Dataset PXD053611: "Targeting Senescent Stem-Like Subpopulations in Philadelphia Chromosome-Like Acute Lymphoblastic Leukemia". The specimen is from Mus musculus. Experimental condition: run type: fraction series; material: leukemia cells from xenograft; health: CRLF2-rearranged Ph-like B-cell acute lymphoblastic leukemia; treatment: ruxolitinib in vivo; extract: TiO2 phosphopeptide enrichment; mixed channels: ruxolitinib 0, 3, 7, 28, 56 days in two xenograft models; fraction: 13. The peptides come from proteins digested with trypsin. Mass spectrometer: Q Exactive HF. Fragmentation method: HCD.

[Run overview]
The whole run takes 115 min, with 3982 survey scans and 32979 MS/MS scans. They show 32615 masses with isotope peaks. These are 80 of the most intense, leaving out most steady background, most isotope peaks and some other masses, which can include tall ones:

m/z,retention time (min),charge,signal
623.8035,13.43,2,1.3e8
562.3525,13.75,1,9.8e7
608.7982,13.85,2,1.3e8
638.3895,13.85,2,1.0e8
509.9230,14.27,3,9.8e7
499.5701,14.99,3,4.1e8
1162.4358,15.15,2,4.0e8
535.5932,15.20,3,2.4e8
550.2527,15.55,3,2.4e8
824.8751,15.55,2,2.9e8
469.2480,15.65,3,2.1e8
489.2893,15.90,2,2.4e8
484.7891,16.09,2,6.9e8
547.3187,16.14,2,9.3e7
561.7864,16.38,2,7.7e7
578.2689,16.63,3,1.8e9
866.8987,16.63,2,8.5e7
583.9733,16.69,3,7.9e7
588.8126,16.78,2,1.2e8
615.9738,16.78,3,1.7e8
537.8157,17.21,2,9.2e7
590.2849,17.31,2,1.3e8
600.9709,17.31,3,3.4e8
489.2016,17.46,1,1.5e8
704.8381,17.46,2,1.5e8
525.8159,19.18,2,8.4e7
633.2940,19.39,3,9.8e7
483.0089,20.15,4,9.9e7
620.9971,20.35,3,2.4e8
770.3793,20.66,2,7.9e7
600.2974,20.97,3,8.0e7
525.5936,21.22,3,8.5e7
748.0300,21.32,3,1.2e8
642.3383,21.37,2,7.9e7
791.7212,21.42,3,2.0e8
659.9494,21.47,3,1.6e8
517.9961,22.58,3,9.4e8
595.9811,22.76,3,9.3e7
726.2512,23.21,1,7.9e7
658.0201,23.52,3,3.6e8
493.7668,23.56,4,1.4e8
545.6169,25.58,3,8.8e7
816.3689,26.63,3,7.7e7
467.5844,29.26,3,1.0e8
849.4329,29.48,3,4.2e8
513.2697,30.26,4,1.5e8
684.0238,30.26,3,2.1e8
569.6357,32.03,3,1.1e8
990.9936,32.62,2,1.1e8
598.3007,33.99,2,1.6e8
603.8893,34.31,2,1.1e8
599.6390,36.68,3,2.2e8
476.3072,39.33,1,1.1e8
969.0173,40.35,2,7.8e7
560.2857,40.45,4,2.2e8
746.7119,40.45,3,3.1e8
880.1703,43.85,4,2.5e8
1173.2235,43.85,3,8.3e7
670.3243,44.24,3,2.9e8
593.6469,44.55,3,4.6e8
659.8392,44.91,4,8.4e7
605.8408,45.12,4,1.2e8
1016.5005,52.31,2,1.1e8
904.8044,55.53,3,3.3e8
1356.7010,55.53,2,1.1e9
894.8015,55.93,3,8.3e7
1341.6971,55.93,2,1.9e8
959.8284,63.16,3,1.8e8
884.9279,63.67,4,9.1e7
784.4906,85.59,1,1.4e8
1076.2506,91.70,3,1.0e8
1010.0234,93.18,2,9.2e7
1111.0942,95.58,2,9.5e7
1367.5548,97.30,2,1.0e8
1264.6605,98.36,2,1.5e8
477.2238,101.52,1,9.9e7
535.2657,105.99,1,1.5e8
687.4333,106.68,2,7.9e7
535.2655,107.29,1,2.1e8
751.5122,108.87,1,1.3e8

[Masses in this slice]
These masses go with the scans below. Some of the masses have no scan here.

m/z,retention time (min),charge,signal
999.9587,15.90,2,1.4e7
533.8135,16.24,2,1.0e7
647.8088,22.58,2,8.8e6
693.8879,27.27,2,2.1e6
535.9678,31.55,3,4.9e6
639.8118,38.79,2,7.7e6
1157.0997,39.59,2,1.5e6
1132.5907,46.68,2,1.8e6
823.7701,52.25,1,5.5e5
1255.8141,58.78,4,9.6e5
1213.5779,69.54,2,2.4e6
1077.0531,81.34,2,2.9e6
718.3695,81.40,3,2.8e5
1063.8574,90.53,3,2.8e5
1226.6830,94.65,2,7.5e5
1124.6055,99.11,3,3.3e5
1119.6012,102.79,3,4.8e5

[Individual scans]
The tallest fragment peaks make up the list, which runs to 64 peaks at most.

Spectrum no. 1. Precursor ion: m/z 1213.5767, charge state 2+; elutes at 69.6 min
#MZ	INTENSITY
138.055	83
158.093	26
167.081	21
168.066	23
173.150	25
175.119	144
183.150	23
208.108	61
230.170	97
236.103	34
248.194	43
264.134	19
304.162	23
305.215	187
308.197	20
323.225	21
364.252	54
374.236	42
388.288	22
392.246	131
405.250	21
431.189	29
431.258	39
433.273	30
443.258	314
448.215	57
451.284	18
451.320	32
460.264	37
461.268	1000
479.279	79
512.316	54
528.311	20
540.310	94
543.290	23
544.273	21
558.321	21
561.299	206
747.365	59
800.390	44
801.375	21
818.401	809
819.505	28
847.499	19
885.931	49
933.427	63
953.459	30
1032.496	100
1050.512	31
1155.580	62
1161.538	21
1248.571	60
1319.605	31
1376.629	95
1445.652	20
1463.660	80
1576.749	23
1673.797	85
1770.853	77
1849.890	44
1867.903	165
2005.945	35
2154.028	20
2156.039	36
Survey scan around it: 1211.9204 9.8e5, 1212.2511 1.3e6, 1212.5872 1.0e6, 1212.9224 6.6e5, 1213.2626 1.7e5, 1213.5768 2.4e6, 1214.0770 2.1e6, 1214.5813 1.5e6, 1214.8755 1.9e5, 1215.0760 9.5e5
Proposed sequence: [+304.2071]-SS[+79.9663]PPPLSGASEVDAGELGSER
Confidence: 98%
What each peak is:
158.09	y1-NH3
175.12	y1
304.16	y2
305.22	tag ion
308.20	int PPL
364.25	a1
392.25	b1
405.25	int PPPL
431.19	y4-NH3
448.22	y4
461.27	b2-H3PO4
543.29	y5-H2O
544.27	y5-NH3
558.32	b3-H3PO4
561.30	y5
747.37	y7
800.39	y8-H2O
801.38	y8-NH3
818.40	y8
885.93	y18²⁺
933.43	y9
1032.50	y10
1050.51	b7
1161.54	y11
1248.57	y12
1319.61	y13
1376.63	y14
1445.65	y15-H2O
1463.66	y15
1576.75	y16
1673.80	y17
1770.85	y18
1849.89	y19-H2O
1867.90	y19

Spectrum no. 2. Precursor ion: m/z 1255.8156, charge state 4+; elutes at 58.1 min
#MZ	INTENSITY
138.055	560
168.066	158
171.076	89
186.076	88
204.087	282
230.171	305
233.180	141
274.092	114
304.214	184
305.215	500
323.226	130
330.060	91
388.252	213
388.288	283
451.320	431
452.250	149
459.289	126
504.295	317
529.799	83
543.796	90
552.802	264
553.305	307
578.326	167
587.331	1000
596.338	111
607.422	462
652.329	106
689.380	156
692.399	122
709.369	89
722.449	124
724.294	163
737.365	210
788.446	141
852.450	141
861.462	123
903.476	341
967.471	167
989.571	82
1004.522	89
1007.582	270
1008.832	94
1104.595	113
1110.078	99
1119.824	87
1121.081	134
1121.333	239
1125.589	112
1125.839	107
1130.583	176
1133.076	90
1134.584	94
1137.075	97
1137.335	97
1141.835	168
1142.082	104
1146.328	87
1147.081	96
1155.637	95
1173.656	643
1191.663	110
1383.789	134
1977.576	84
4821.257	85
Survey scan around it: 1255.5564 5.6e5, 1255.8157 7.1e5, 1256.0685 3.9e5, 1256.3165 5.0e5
Proposed sequence: no reliable match

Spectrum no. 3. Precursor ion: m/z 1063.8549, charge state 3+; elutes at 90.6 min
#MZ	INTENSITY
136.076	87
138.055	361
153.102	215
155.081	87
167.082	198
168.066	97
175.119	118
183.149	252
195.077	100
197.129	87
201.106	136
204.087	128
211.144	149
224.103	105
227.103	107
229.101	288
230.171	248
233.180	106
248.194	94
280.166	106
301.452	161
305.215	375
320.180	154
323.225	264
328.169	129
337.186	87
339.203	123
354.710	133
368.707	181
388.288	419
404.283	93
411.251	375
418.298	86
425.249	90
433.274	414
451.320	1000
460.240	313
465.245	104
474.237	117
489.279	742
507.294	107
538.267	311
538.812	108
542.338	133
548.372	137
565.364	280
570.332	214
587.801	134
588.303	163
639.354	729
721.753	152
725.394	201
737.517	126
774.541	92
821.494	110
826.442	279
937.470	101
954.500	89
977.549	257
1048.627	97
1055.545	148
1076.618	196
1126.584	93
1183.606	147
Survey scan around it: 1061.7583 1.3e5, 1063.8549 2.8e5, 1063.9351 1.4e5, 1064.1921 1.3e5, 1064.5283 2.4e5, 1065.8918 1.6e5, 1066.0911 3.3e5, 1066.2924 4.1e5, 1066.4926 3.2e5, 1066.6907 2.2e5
Proposed sequence: [+304.2071]-QHS[+79.9663]PIQVPMVAGS[+79.9663]PLGATQTC[+57.0215]NK[+304.2071]
Confidence: 99%
What each peak is:
183.15	int PI-CO
197.13	int VP
201.11	int PM-CO
211.14	int PI
229.10	int PM
305.22	tag ion
320.18	b3-H3PO4²⁺
328.17	int VPM
339.20	int PIQ
368.71	b4-H3PO4²⁺
425.25	b5-H3PO4²⁺
433.27	b1
451.32	y1
474.24	b5²⁺
489.28	b6-H3PO4²⁺
538.27	b6²⁺
538.81	b7-H3PO4²⁺
542.34	a2
565.36	y2
570.33	b2
587.80	b7²⁺
588.30	b7²⁺ M+1
639.35	b3-H3PO4
725.39	y3
826.44	y4
937.47	y5-NH3
954.50	y5
977.55	b6-H3PO4
1055.55	y6
1076.62	b7-H3PO4
1126.58	y7
1183.61	y8

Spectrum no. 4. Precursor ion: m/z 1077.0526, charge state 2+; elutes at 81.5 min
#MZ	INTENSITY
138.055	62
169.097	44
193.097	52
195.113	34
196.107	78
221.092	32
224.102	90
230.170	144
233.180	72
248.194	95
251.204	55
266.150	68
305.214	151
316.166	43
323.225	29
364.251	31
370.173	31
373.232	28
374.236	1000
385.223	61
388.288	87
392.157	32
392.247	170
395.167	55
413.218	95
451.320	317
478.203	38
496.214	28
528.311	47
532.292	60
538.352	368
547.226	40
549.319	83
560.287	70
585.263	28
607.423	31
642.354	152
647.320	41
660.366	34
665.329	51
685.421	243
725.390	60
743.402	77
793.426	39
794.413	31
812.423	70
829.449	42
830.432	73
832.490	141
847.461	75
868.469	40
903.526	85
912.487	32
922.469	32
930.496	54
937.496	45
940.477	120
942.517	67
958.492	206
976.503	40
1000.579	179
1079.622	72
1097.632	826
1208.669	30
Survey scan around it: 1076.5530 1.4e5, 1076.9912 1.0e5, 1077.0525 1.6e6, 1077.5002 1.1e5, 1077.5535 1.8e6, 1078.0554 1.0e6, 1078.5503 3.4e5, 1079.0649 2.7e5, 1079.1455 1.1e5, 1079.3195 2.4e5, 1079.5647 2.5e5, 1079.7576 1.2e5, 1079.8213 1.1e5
Proposed sequence: [+304.2071]-S[+79.9663]PGNTSQPPAFFSK[+304.2071]
Confidence: 85%
Close rivals: [+304.2071]-SPGNT[+79.9663]SQPPAFFSK[+304.2071] - 10%; [+304.2071]-SPGNTS[+79.9663]QPPAFFSK[+304.2071] - 5%
Same sequence; the site is what is uncertain.
What each peak is for the first candidate:
169.10	int PA
195.11	int PP
266.15	int PPA
305.21	tag ion
316.17	int PAF
370.17	int PGNT
413.22	int PPAF
451.32	y1
528.31	b3-H3PO4
538.35	y2
549.32	y7²⁺
560.29	int PPAFF
585.26	int PGNTSQ
642.35	b4-H3PO4
647.32	int PPAFFS
685.42	y3
743.40	b5-H3PO4
830.43	b6-H3PO4
832.49	y4
903.53	y5
958.49	b7-H3PO4
1000.58	y6
1079.62	y7-H2O
1097.63	y7
1208.67	y8-NH3

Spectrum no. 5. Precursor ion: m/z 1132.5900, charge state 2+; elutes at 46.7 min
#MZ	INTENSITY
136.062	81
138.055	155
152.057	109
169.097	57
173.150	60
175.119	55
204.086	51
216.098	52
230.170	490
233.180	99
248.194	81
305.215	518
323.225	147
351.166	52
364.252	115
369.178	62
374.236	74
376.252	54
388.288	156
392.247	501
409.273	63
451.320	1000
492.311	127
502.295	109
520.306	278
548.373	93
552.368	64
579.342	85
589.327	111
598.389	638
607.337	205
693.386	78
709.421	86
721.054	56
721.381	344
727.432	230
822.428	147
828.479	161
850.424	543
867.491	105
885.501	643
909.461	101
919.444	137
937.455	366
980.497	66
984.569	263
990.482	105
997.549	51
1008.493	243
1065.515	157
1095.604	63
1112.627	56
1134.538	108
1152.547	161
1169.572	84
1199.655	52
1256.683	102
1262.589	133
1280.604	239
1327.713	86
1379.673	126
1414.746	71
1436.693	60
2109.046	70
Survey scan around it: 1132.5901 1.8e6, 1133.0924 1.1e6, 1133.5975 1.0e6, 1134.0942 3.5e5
Proposed sequence: [+304.2071]-SQSNESAGSQVGTEFK[+304.2071]
Confidence: 99%
What each peak is:
216.10	int QS
305.22	tag ion
364.25	a1
392.25	b1
451.32	y1
492.31	a2
502.30	b2-H2O
520.31	b2
579.34	a3
589.33	b3-H2O
598.39	y2
607.34	b3
693.39	a4
709.42	y3-H2O
721.38	b4
727.43	y3
822.43	a5
828.48	y4
850.42	b5
867.49	y5-H2O
885.50	y5
909.46	a6
919.44	b6-H2O
937.46	b6
980.50	a7
984.57	y6
990.48	b7-H2O
1008.49	b7
1065.52	b8
1095.60	y7-NH3
1112.63	y7
1134.54	b9-H2O
1152.55	b9
1199.66	y8
1256.68	y9
1262.59	b10-H2O
1280.60	b10
1327.71	y10
1379.67	b11
1414.75	y11
1436.69	b12

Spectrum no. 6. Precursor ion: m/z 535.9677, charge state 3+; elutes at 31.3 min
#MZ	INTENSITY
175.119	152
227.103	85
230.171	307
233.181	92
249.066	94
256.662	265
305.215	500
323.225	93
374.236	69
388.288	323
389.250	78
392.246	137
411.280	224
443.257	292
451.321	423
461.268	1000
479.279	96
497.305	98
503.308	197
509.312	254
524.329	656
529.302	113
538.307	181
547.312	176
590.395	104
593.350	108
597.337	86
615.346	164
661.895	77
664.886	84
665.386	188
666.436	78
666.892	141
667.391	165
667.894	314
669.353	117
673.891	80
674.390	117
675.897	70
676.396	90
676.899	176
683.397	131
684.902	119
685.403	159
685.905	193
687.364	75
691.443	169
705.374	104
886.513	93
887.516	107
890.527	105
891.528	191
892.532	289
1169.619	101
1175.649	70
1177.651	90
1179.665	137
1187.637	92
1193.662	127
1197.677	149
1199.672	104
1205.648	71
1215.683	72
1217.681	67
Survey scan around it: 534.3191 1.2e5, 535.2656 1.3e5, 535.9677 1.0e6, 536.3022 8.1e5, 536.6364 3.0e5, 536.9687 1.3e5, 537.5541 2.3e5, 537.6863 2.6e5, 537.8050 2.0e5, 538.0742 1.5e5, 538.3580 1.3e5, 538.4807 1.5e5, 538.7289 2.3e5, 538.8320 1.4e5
Proposed sequence: [+304.2071]-SS[+79.9663]PELTRK[+304.2071]
Confidence: 98%
What each peak is:
305.22	tag ion
392.25	b1
411.28	y4²⁺
451.32	y1
461.27	b2-H3PO4
503.31	precursor-H3PO4³⁺
524.33	y6²⁺
529.30	b7-H3PO4²⁺
590.40	y2-NH3
597.34	int PELTR
687.36	b4-H3PO4
691.44	y3-NH3

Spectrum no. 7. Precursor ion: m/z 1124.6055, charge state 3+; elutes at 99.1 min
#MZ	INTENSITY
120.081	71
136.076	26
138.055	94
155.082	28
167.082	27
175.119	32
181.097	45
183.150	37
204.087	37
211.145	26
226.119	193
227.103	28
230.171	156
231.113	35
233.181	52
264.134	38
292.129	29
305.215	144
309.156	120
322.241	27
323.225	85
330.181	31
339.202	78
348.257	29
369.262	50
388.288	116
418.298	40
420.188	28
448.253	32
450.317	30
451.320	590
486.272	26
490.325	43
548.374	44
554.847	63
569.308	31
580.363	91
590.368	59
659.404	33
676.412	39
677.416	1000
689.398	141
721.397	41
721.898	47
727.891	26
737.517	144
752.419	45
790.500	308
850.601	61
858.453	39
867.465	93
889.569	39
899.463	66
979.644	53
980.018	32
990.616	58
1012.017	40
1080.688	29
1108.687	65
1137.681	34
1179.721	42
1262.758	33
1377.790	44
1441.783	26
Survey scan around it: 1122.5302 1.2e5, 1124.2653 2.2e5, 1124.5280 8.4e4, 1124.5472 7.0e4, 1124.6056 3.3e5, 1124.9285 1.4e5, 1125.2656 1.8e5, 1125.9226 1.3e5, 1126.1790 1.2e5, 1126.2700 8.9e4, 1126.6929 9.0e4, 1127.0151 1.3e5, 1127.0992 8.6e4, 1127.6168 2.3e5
Proposed sequence: [+304.2071]-K[+304.2071]IEEAM[+15.9949]DGSET[+79.9663]PQLFTVLPEK[+304.2071] isolated at M+1
Confidence: 70%
Close rivals: [+304.2071]-K[+304.2071]IEEAM[+15.9949]DGS[+79.9663]ETPQLFTVLPEK[+304.2071] isolated at M+1 - 20%
Same sequence; the site is what is uncertain.
What each peak is for the first candidate:
120.08	immonium F
183.15	int LP-CO
211.15	int LP
226.12	int PQ
227.10	int PE
305.22	tag ion
339.20	int PQL
369.26	b1²⁺
451.32	y1
486.27	int PQLF
490.33	b3²⁺
554.85	b4²⁺
580.36	y2
590.37	b5²⁺
659.40	y3-H2O
677.42	y3
721.40	b7²⁺
721.90	b7²⁺ M+1
737.52	b1
790.50	y4
850.60	b2
889.57	y5
899.46	b11-H3PO4²⁺
979.64	b3
990.62	y6
1012.02	b13-H3PO4²⁺
1080.69	a4
1108.69	b4
1137.68	y7
1179.72	b5
1262.76	b6-CH4SO
1377.79	b7-CH4SO
1441.78	b7

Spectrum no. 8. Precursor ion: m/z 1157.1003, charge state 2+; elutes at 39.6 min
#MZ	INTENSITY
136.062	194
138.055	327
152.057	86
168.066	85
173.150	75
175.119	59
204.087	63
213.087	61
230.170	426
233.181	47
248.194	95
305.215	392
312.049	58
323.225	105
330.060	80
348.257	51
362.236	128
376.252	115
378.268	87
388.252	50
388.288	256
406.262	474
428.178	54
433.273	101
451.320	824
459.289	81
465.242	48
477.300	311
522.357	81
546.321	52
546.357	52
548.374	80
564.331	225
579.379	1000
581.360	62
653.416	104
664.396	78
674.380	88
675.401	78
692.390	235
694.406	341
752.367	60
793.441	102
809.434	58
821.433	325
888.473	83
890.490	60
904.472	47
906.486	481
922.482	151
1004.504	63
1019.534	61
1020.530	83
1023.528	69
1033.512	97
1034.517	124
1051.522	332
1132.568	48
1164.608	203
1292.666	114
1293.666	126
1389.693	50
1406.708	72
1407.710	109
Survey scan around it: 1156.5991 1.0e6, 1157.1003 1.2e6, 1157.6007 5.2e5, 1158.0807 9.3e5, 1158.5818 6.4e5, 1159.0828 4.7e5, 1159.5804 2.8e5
Proposed sequence: [+304.2071]-TASQETELQNPDDGAK[+304.2071] isolated at M+1
Confidence: 99%
What each peak is:
213.09	int PD
305.22	tag ion
378.27	a1
406.26	b1
451.32	y1
459.29	b2-H2O
477.30	b2
522.36	y2
546.32	b3-H2O
564.33	b3
579.38	y3
664.40	a4
674.38	b4-H2O
692.39	b4
694.41	y4
793.44	a5
809.43	y5
821.43	b5
888.47	y6-H2O
904.47	b6-H2O
906.49	y6
922.48	b6
1020.53	y7
1023.53	a7
1033.51	b7-H2O
1034.52	b7-H2O M+1
1051.52	b7
1164.61	b8
1292.67	b9
1293.67	b9 M+1
1389.69	b10-NH3
1406.71	b10
1407.71	b10 M+1

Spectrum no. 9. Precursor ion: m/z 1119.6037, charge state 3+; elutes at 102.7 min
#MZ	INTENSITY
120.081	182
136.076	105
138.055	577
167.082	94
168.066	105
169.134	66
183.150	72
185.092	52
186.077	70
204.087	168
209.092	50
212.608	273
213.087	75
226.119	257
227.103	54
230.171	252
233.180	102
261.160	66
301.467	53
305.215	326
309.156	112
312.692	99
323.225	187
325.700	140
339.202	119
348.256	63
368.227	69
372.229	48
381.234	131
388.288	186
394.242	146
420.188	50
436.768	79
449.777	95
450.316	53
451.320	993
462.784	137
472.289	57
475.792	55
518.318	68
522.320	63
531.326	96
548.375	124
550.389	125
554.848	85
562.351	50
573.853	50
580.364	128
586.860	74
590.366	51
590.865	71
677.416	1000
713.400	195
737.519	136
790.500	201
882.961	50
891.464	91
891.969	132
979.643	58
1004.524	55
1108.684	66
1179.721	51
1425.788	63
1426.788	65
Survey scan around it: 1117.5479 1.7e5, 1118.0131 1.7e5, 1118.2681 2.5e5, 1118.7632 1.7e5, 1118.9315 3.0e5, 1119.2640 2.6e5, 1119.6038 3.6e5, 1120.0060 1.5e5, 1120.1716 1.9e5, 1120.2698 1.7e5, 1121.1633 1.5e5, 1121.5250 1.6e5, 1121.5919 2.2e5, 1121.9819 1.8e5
Proposed sequence: [+304.2071]-K[+304.2071]IEEAMDGSET[+79.9663]PQLFTVLPEK[+304.2071] isolated at M+2
Confidence: 75%
Close rivals: [+304.2071]-K[+304.2071]IEEAMDGS[+79.9663]ETPQLFTVLPEK[+304.2071] isolated at M+2 - 20%
Same sequence; the site is what is uncertain.
What each peak is for the first candidate:
120.08	immonium F
305.22	tag ion
339.20	int PQL
451.32	y1
554.85	b4²⁺
562.35	y2-H2O
580.36	y2
590.37	b5²⁺
590.87	b5²⁺ M+1
677.42	y3
713.40	b7²⁺
737.52	b1
790.50	y4
891.46	b11-H3PO4²⁺
891.97	b11-H3PO4²⁺ M+1
979.64	b3
1108.68	b4
1179.72	b5
1425.79	b7
1426.79	b7 M+1

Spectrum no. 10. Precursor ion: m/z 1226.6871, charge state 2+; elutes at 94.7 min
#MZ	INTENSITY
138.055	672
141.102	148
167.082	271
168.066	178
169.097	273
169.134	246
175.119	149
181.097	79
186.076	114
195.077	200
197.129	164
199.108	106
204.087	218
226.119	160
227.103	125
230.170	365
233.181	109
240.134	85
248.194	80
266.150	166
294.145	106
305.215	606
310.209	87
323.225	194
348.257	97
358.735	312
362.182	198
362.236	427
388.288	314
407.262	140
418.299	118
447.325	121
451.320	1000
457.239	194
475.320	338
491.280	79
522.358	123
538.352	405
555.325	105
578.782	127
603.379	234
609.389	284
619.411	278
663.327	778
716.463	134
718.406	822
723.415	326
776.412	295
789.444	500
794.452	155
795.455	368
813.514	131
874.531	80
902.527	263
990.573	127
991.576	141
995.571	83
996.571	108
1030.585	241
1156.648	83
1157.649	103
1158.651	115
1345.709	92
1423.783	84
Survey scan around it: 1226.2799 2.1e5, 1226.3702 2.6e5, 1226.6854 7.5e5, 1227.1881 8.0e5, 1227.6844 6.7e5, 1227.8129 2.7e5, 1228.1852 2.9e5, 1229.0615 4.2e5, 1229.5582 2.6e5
Proposed sequence: [+304.2071]-GLQDALQGQELSLGEASK[+304.2071]
Confidence: 99%
What each peak is:
305.22	tag ion
362.24	b1
447.33	a2
451.32	y1
475.32	b2
538.35	y2
603.38	b3
609.39	y3
718.41	b4
789.44	b5
795.46	y5
874.53	a6
902.53	b6
995.57	y7
1030.59	b7

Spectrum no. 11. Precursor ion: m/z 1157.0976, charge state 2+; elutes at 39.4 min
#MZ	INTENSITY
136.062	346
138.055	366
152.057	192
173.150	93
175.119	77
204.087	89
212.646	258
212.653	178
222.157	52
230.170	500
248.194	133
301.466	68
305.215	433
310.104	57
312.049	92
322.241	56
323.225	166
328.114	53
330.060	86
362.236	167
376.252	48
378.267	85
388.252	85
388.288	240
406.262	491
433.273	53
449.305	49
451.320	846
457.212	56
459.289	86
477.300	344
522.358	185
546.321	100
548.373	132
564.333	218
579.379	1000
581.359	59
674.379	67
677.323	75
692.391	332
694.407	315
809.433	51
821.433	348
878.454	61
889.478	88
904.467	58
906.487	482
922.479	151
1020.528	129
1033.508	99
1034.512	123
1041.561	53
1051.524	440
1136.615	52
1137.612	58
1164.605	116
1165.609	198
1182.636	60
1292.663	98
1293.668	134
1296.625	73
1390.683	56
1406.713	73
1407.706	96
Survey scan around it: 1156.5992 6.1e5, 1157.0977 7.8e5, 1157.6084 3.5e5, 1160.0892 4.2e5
Proposed sequence: [+304.2071]-TASQETELQNPDDGAK[+304.2071] isolated at M+1
Confidence: 99%
What each peak is:
305.22	tag ion
328.11	int PDD
378.27	a1
406.26	b1
449.31	a2
451.32	y1
459.29	b2-H2O
477.30	b2
522.36	y2
546.32	b3-H2O
564.33	b3
579.38	y3
674.38	b4-H2O
692.39	b4
694.41	y4
809.43	y5
821.43	b5
904.47	b6-H2O
906.49	y6
922.48	b6
1020.53	y7
1033.51	b7-H2O
1034.51	b7-H2O M+1
1051.52	b7
1136.62	a8
1137.61	a8 M+1
1164.61	b8
1165.61	b8 M+1
1292.66	b9
1293.67	b9 M+1
1406.71	b10
1407.71	b10 M+1

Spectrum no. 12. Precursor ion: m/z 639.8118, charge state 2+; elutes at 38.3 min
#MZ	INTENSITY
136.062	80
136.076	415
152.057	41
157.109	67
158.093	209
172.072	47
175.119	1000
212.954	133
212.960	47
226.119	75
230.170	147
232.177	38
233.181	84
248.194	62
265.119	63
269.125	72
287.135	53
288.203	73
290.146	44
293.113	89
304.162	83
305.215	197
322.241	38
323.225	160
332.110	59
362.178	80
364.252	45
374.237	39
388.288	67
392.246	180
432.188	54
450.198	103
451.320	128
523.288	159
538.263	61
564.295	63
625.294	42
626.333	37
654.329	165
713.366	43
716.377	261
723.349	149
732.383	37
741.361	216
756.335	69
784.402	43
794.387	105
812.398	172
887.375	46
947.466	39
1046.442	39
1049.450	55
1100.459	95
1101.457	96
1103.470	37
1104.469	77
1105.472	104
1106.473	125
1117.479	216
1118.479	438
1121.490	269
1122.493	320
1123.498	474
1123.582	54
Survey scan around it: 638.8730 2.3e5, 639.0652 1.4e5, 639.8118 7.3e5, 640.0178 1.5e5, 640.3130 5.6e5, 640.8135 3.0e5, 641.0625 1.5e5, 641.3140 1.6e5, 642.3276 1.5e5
Proposed sequence: [+304.2071]-SMMSAYER
Confidence: 99%
What each peak is:
136.08	immonium Y
157.11	y1-H2O
158.09	y1-NH3
175.12	y1
265.12	int YE-CO
287.14	y2-NH3
293.11	int YE
304.16	y2
305.22	tag ion
364.25	a1
392.25	b1
450.20	y3-NH3
523.29	b2
538.26	y4
625.29	y5
626.33	a3
654.33	b3
713.37	a4
723.35	b4-H2O
741.36	b4
756.34	y6
784.40	a5
794.39	b5-H2O
812.40	b5
887.38	y7

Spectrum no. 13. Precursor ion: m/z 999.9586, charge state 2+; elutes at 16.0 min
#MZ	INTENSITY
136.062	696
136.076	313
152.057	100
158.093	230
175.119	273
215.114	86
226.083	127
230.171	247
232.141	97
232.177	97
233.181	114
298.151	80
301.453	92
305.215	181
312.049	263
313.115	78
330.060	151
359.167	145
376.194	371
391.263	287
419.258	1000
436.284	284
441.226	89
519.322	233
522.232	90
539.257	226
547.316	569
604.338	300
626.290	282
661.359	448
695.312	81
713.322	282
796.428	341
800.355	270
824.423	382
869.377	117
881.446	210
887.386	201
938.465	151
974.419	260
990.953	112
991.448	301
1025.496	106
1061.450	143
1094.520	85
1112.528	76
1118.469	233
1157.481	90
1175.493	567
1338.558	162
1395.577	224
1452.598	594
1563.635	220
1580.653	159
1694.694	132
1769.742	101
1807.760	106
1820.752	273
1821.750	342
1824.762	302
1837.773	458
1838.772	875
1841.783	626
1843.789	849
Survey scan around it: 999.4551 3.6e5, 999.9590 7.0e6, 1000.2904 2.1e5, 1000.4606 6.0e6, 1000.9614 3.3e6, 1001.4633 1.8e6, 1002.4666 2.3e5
Proposed sequence: [+304.2071]-NQGGYGGSSSSSSYGSGR
Confidence: 99%
What each peak is:
136.08	immonium Y
158.09	y1-NH3
175.12	y1
215.11	y2-NH3
232.14	y2
305.22	tag ion
359.17	y4-NH3
376.19	y4
391.26	a1
419.26	b1
519.32	a2
522.23	y5-NH3
539.26	y5
547.32	b2
604.34	b3
626.29	y6
661.36	b4
695.31	y7-H2O
713.32	y7
796.43	a5
800.36	y8
824.42	b5
869.38	y9-H2O
881.45	b6
887.39	y9
938.47	b7
974.42	y10
990.95	precursor-H2O²⁺
991.45	precursor-NH3²⁺
1025.50	b8
1061.45	y11
1094.52	b9-H2O
1112.53	b9
1118.47	y12
1157.48	y13-H2O
1175.49	y13
1338.56	y14
1395.58	y15
1452.60	y16
1563.64	y17-NH3
1580.65	y17
1807.76	b17-NH3

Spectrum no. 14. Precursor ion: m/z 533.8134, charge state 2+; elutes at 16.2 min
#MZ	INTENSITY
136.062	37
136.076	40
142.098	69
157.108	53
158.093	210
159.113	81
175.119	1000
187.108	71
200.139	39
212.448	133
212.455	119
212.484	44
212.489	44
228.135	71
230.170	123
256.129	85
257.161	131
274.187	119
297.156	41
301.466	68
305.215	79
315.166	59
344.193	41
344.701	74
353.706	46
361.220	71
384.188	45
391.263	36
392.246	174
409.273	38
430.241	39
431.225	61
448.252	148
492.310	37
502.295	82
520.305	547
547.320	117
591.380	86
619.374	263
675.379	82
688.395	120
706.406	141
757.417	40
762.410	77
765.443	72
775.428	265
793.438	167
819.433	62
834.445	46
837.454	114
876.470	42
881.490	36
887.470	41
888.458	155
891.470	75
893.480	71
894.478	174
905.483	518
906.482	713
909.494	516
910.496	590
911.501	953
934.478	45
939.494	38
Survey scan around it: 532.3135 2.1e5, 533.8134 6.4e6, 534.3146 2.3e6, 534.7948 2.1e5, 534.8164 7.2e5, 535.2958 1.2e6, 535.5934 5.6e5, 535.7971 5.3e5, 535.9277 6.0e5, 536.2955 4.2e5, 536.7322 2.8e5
Proposed sequence: [+304.2071]-SQVSSVR
Confidence: 99%
What each peak is:
157.11	y1-H2O
158.09	y1-NH3
175.12	y1
257.16	y2-NH3
274.19	y2
297.16	int QVS-H2O
305.22	tag ion
315.17	int QVS
344.19	y3-NH3
361.22	y3
392.25	b1
430.24	y4-H2O
431.23	y4-NH3
448.25	y4
492.31	a2
502.30	b2-H2O
520.31	b2
547.32	y5
591.38	a3
619.37	b3
675.38	y6
688.40	b4-H2O
706.41	b4
765.44	a5
775.43	b5-H2O
793.44	b5

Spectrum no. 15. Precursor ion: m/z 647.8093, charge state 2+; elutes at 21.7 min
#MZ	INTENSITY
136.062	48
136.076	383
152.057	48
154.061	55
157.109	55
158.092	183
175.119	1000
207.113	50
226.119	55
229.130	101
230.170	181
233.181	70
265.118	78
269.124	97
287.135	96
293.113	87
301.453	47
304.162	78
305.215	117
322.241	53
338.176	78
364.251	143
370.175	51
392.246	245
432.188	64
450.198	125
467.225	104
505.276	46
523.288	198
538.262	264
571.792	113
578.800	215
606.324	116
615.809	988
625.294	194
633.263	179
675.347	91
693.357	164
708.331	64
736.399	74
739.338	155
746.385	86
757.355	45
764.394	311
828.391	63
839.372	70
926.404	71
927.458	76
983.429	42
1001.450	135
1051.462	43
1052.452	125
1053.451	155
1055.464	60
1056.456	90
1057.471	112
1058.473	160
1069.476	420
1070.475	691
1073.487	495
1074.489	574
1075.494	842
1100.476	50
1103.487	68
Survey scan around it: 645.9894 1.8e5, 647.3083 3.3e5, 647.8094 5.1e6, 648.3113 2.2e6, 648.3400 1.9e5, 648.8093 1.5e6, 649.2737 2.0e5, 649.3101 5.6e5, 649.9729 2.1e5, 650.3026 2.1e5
Compared with scan 12, this peptide measures about 16.00 Da heavier. Recurring here: scan 12's b1, b2, y1, y2, y4 and y5. Shifted by that mass: scan 12's b4 to 757.36, b5 to 828.39.
Proposed sequence: [+304.2071]-SMM[+15.9949]SAYER
Confidence: 98%
What each peak is:
136.08	immonium Y
157.11	y1-H2O
158.09	y1-NH3
175.12	y1
287.14	y2-NH3
304.16	y2
305.22	tag ion
364.25	a1
392.25	b1
450.20	y3-NH3
467.23	y3
505.28	b2-H2O
523.29	b2
538.26	y4
606.32	b3-CH4SO
615.81	precursor-CH4SO²⁺
625.29	y5
693.36	b4-CH4SO
708.33	y6-CH4SO
739.34	b4-H2O
757.36	b4
764.39	b5-CH4SO
828.39	b5
839.37	y7-CH4SO
927.46	b6-CH4SO

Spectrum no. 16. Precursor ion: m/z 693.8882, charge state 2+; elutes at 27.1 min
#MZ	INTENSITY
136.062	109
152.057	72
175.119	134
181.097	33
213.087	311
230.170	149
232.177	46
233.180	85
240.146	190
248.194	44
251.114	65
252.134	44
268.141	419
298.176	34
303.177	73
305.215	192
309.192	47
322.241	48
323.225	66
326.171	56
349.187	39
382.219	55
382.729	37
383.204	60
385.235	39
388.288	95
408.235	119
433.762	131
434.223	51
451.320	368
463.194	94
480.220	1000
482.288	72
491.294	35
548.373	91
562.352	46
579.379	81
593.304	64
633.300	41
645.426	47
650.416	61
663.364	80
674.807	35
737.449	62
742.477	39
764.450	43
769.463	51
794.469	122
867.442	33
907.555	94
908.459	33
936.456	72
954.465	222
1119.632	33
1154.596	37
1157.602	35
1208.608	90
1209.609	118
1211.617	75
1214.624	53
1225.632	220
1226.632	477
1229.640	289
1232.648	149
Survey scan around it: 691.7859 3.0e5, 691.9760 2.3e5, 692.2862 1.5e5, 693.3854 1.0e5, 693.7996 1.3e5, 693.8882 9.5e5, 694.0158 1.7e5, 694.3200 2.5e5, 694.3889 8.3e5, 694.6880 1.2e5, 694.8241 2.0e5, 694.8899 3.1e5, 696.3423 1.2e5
Proposed sequence: [+304.2071]-C[+57.0215]QGSAQK[+304.2071]
Confidence: 90%
What each peak is:
305.22	tag ion
451.32	y1
562.35	y2-NH3
579.38	y2
593.30	b2
633.30	b3-NH3
650.42	y3
737.45	y4
794.47	y5
908.46	a6
936.46	b6

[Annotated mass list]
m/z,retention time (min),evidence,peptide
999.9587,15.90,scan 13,[+304.2071]-NQGGYGGSSSSSSYGSGR
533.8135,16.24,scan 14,[+304.2071]-SQVSSVR
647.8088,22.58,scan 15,[+304.2071]-SMM[+15.9949]SAYER
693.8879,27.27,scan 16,[+304.2071]-C[+57.0215]QGSAQK[+304.2071]
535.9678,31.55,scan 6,[+304.2071]-SS[+79.9663]PELTRK[+304.2071]
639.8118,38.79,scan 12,[+304.2071]-SMMSAYER
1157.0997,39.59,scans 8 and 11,[+304.2071]-TASQETELQNPDDGAK[+304.2071] isolated at M+1
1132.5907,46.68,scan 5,[+304.2071]-SQSNESAGSQVGTEFK[+304.2071]
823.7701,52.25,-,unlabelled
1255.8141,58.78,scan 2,unlabelled
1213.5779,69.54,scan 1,[+304.2071]-SS[+79.9663]PPPLSGASEVDAGELGSER
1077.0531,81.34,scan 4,[+304.2071]-S[+79.9663]PGNTSQPPAFFSK[+304.2071] (site uncertain)
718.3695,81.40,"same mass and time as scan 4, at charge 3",[+304.2071]-S[+79.9663]PGNTSQPPAFFSK[+304.2071] (site uncertain)
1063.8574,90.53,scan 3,[+304.2071]-QHS[+79.9663]PIQVPMVAGS[+79.9663]PLGATQTC[+57.0215]NK[+304.2071]
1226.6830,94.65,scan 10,[+304.2071]-GLQDALQGQELSLGEASK[+304.2071]
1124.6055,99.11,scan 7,[+304.2071]-K[+304.2071]IEEAM[+15.9949]DGSET[+79.9663]PQLFTVLPEK[+304.2071] isolated at M+1 (site uncertain)
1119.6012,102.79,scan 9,[+304.2071]-K[+304.2071]IEEAMDGSET[+79.9663]PQLFTVLPEK[+304.2071] isolated at M+2 (site uncertain)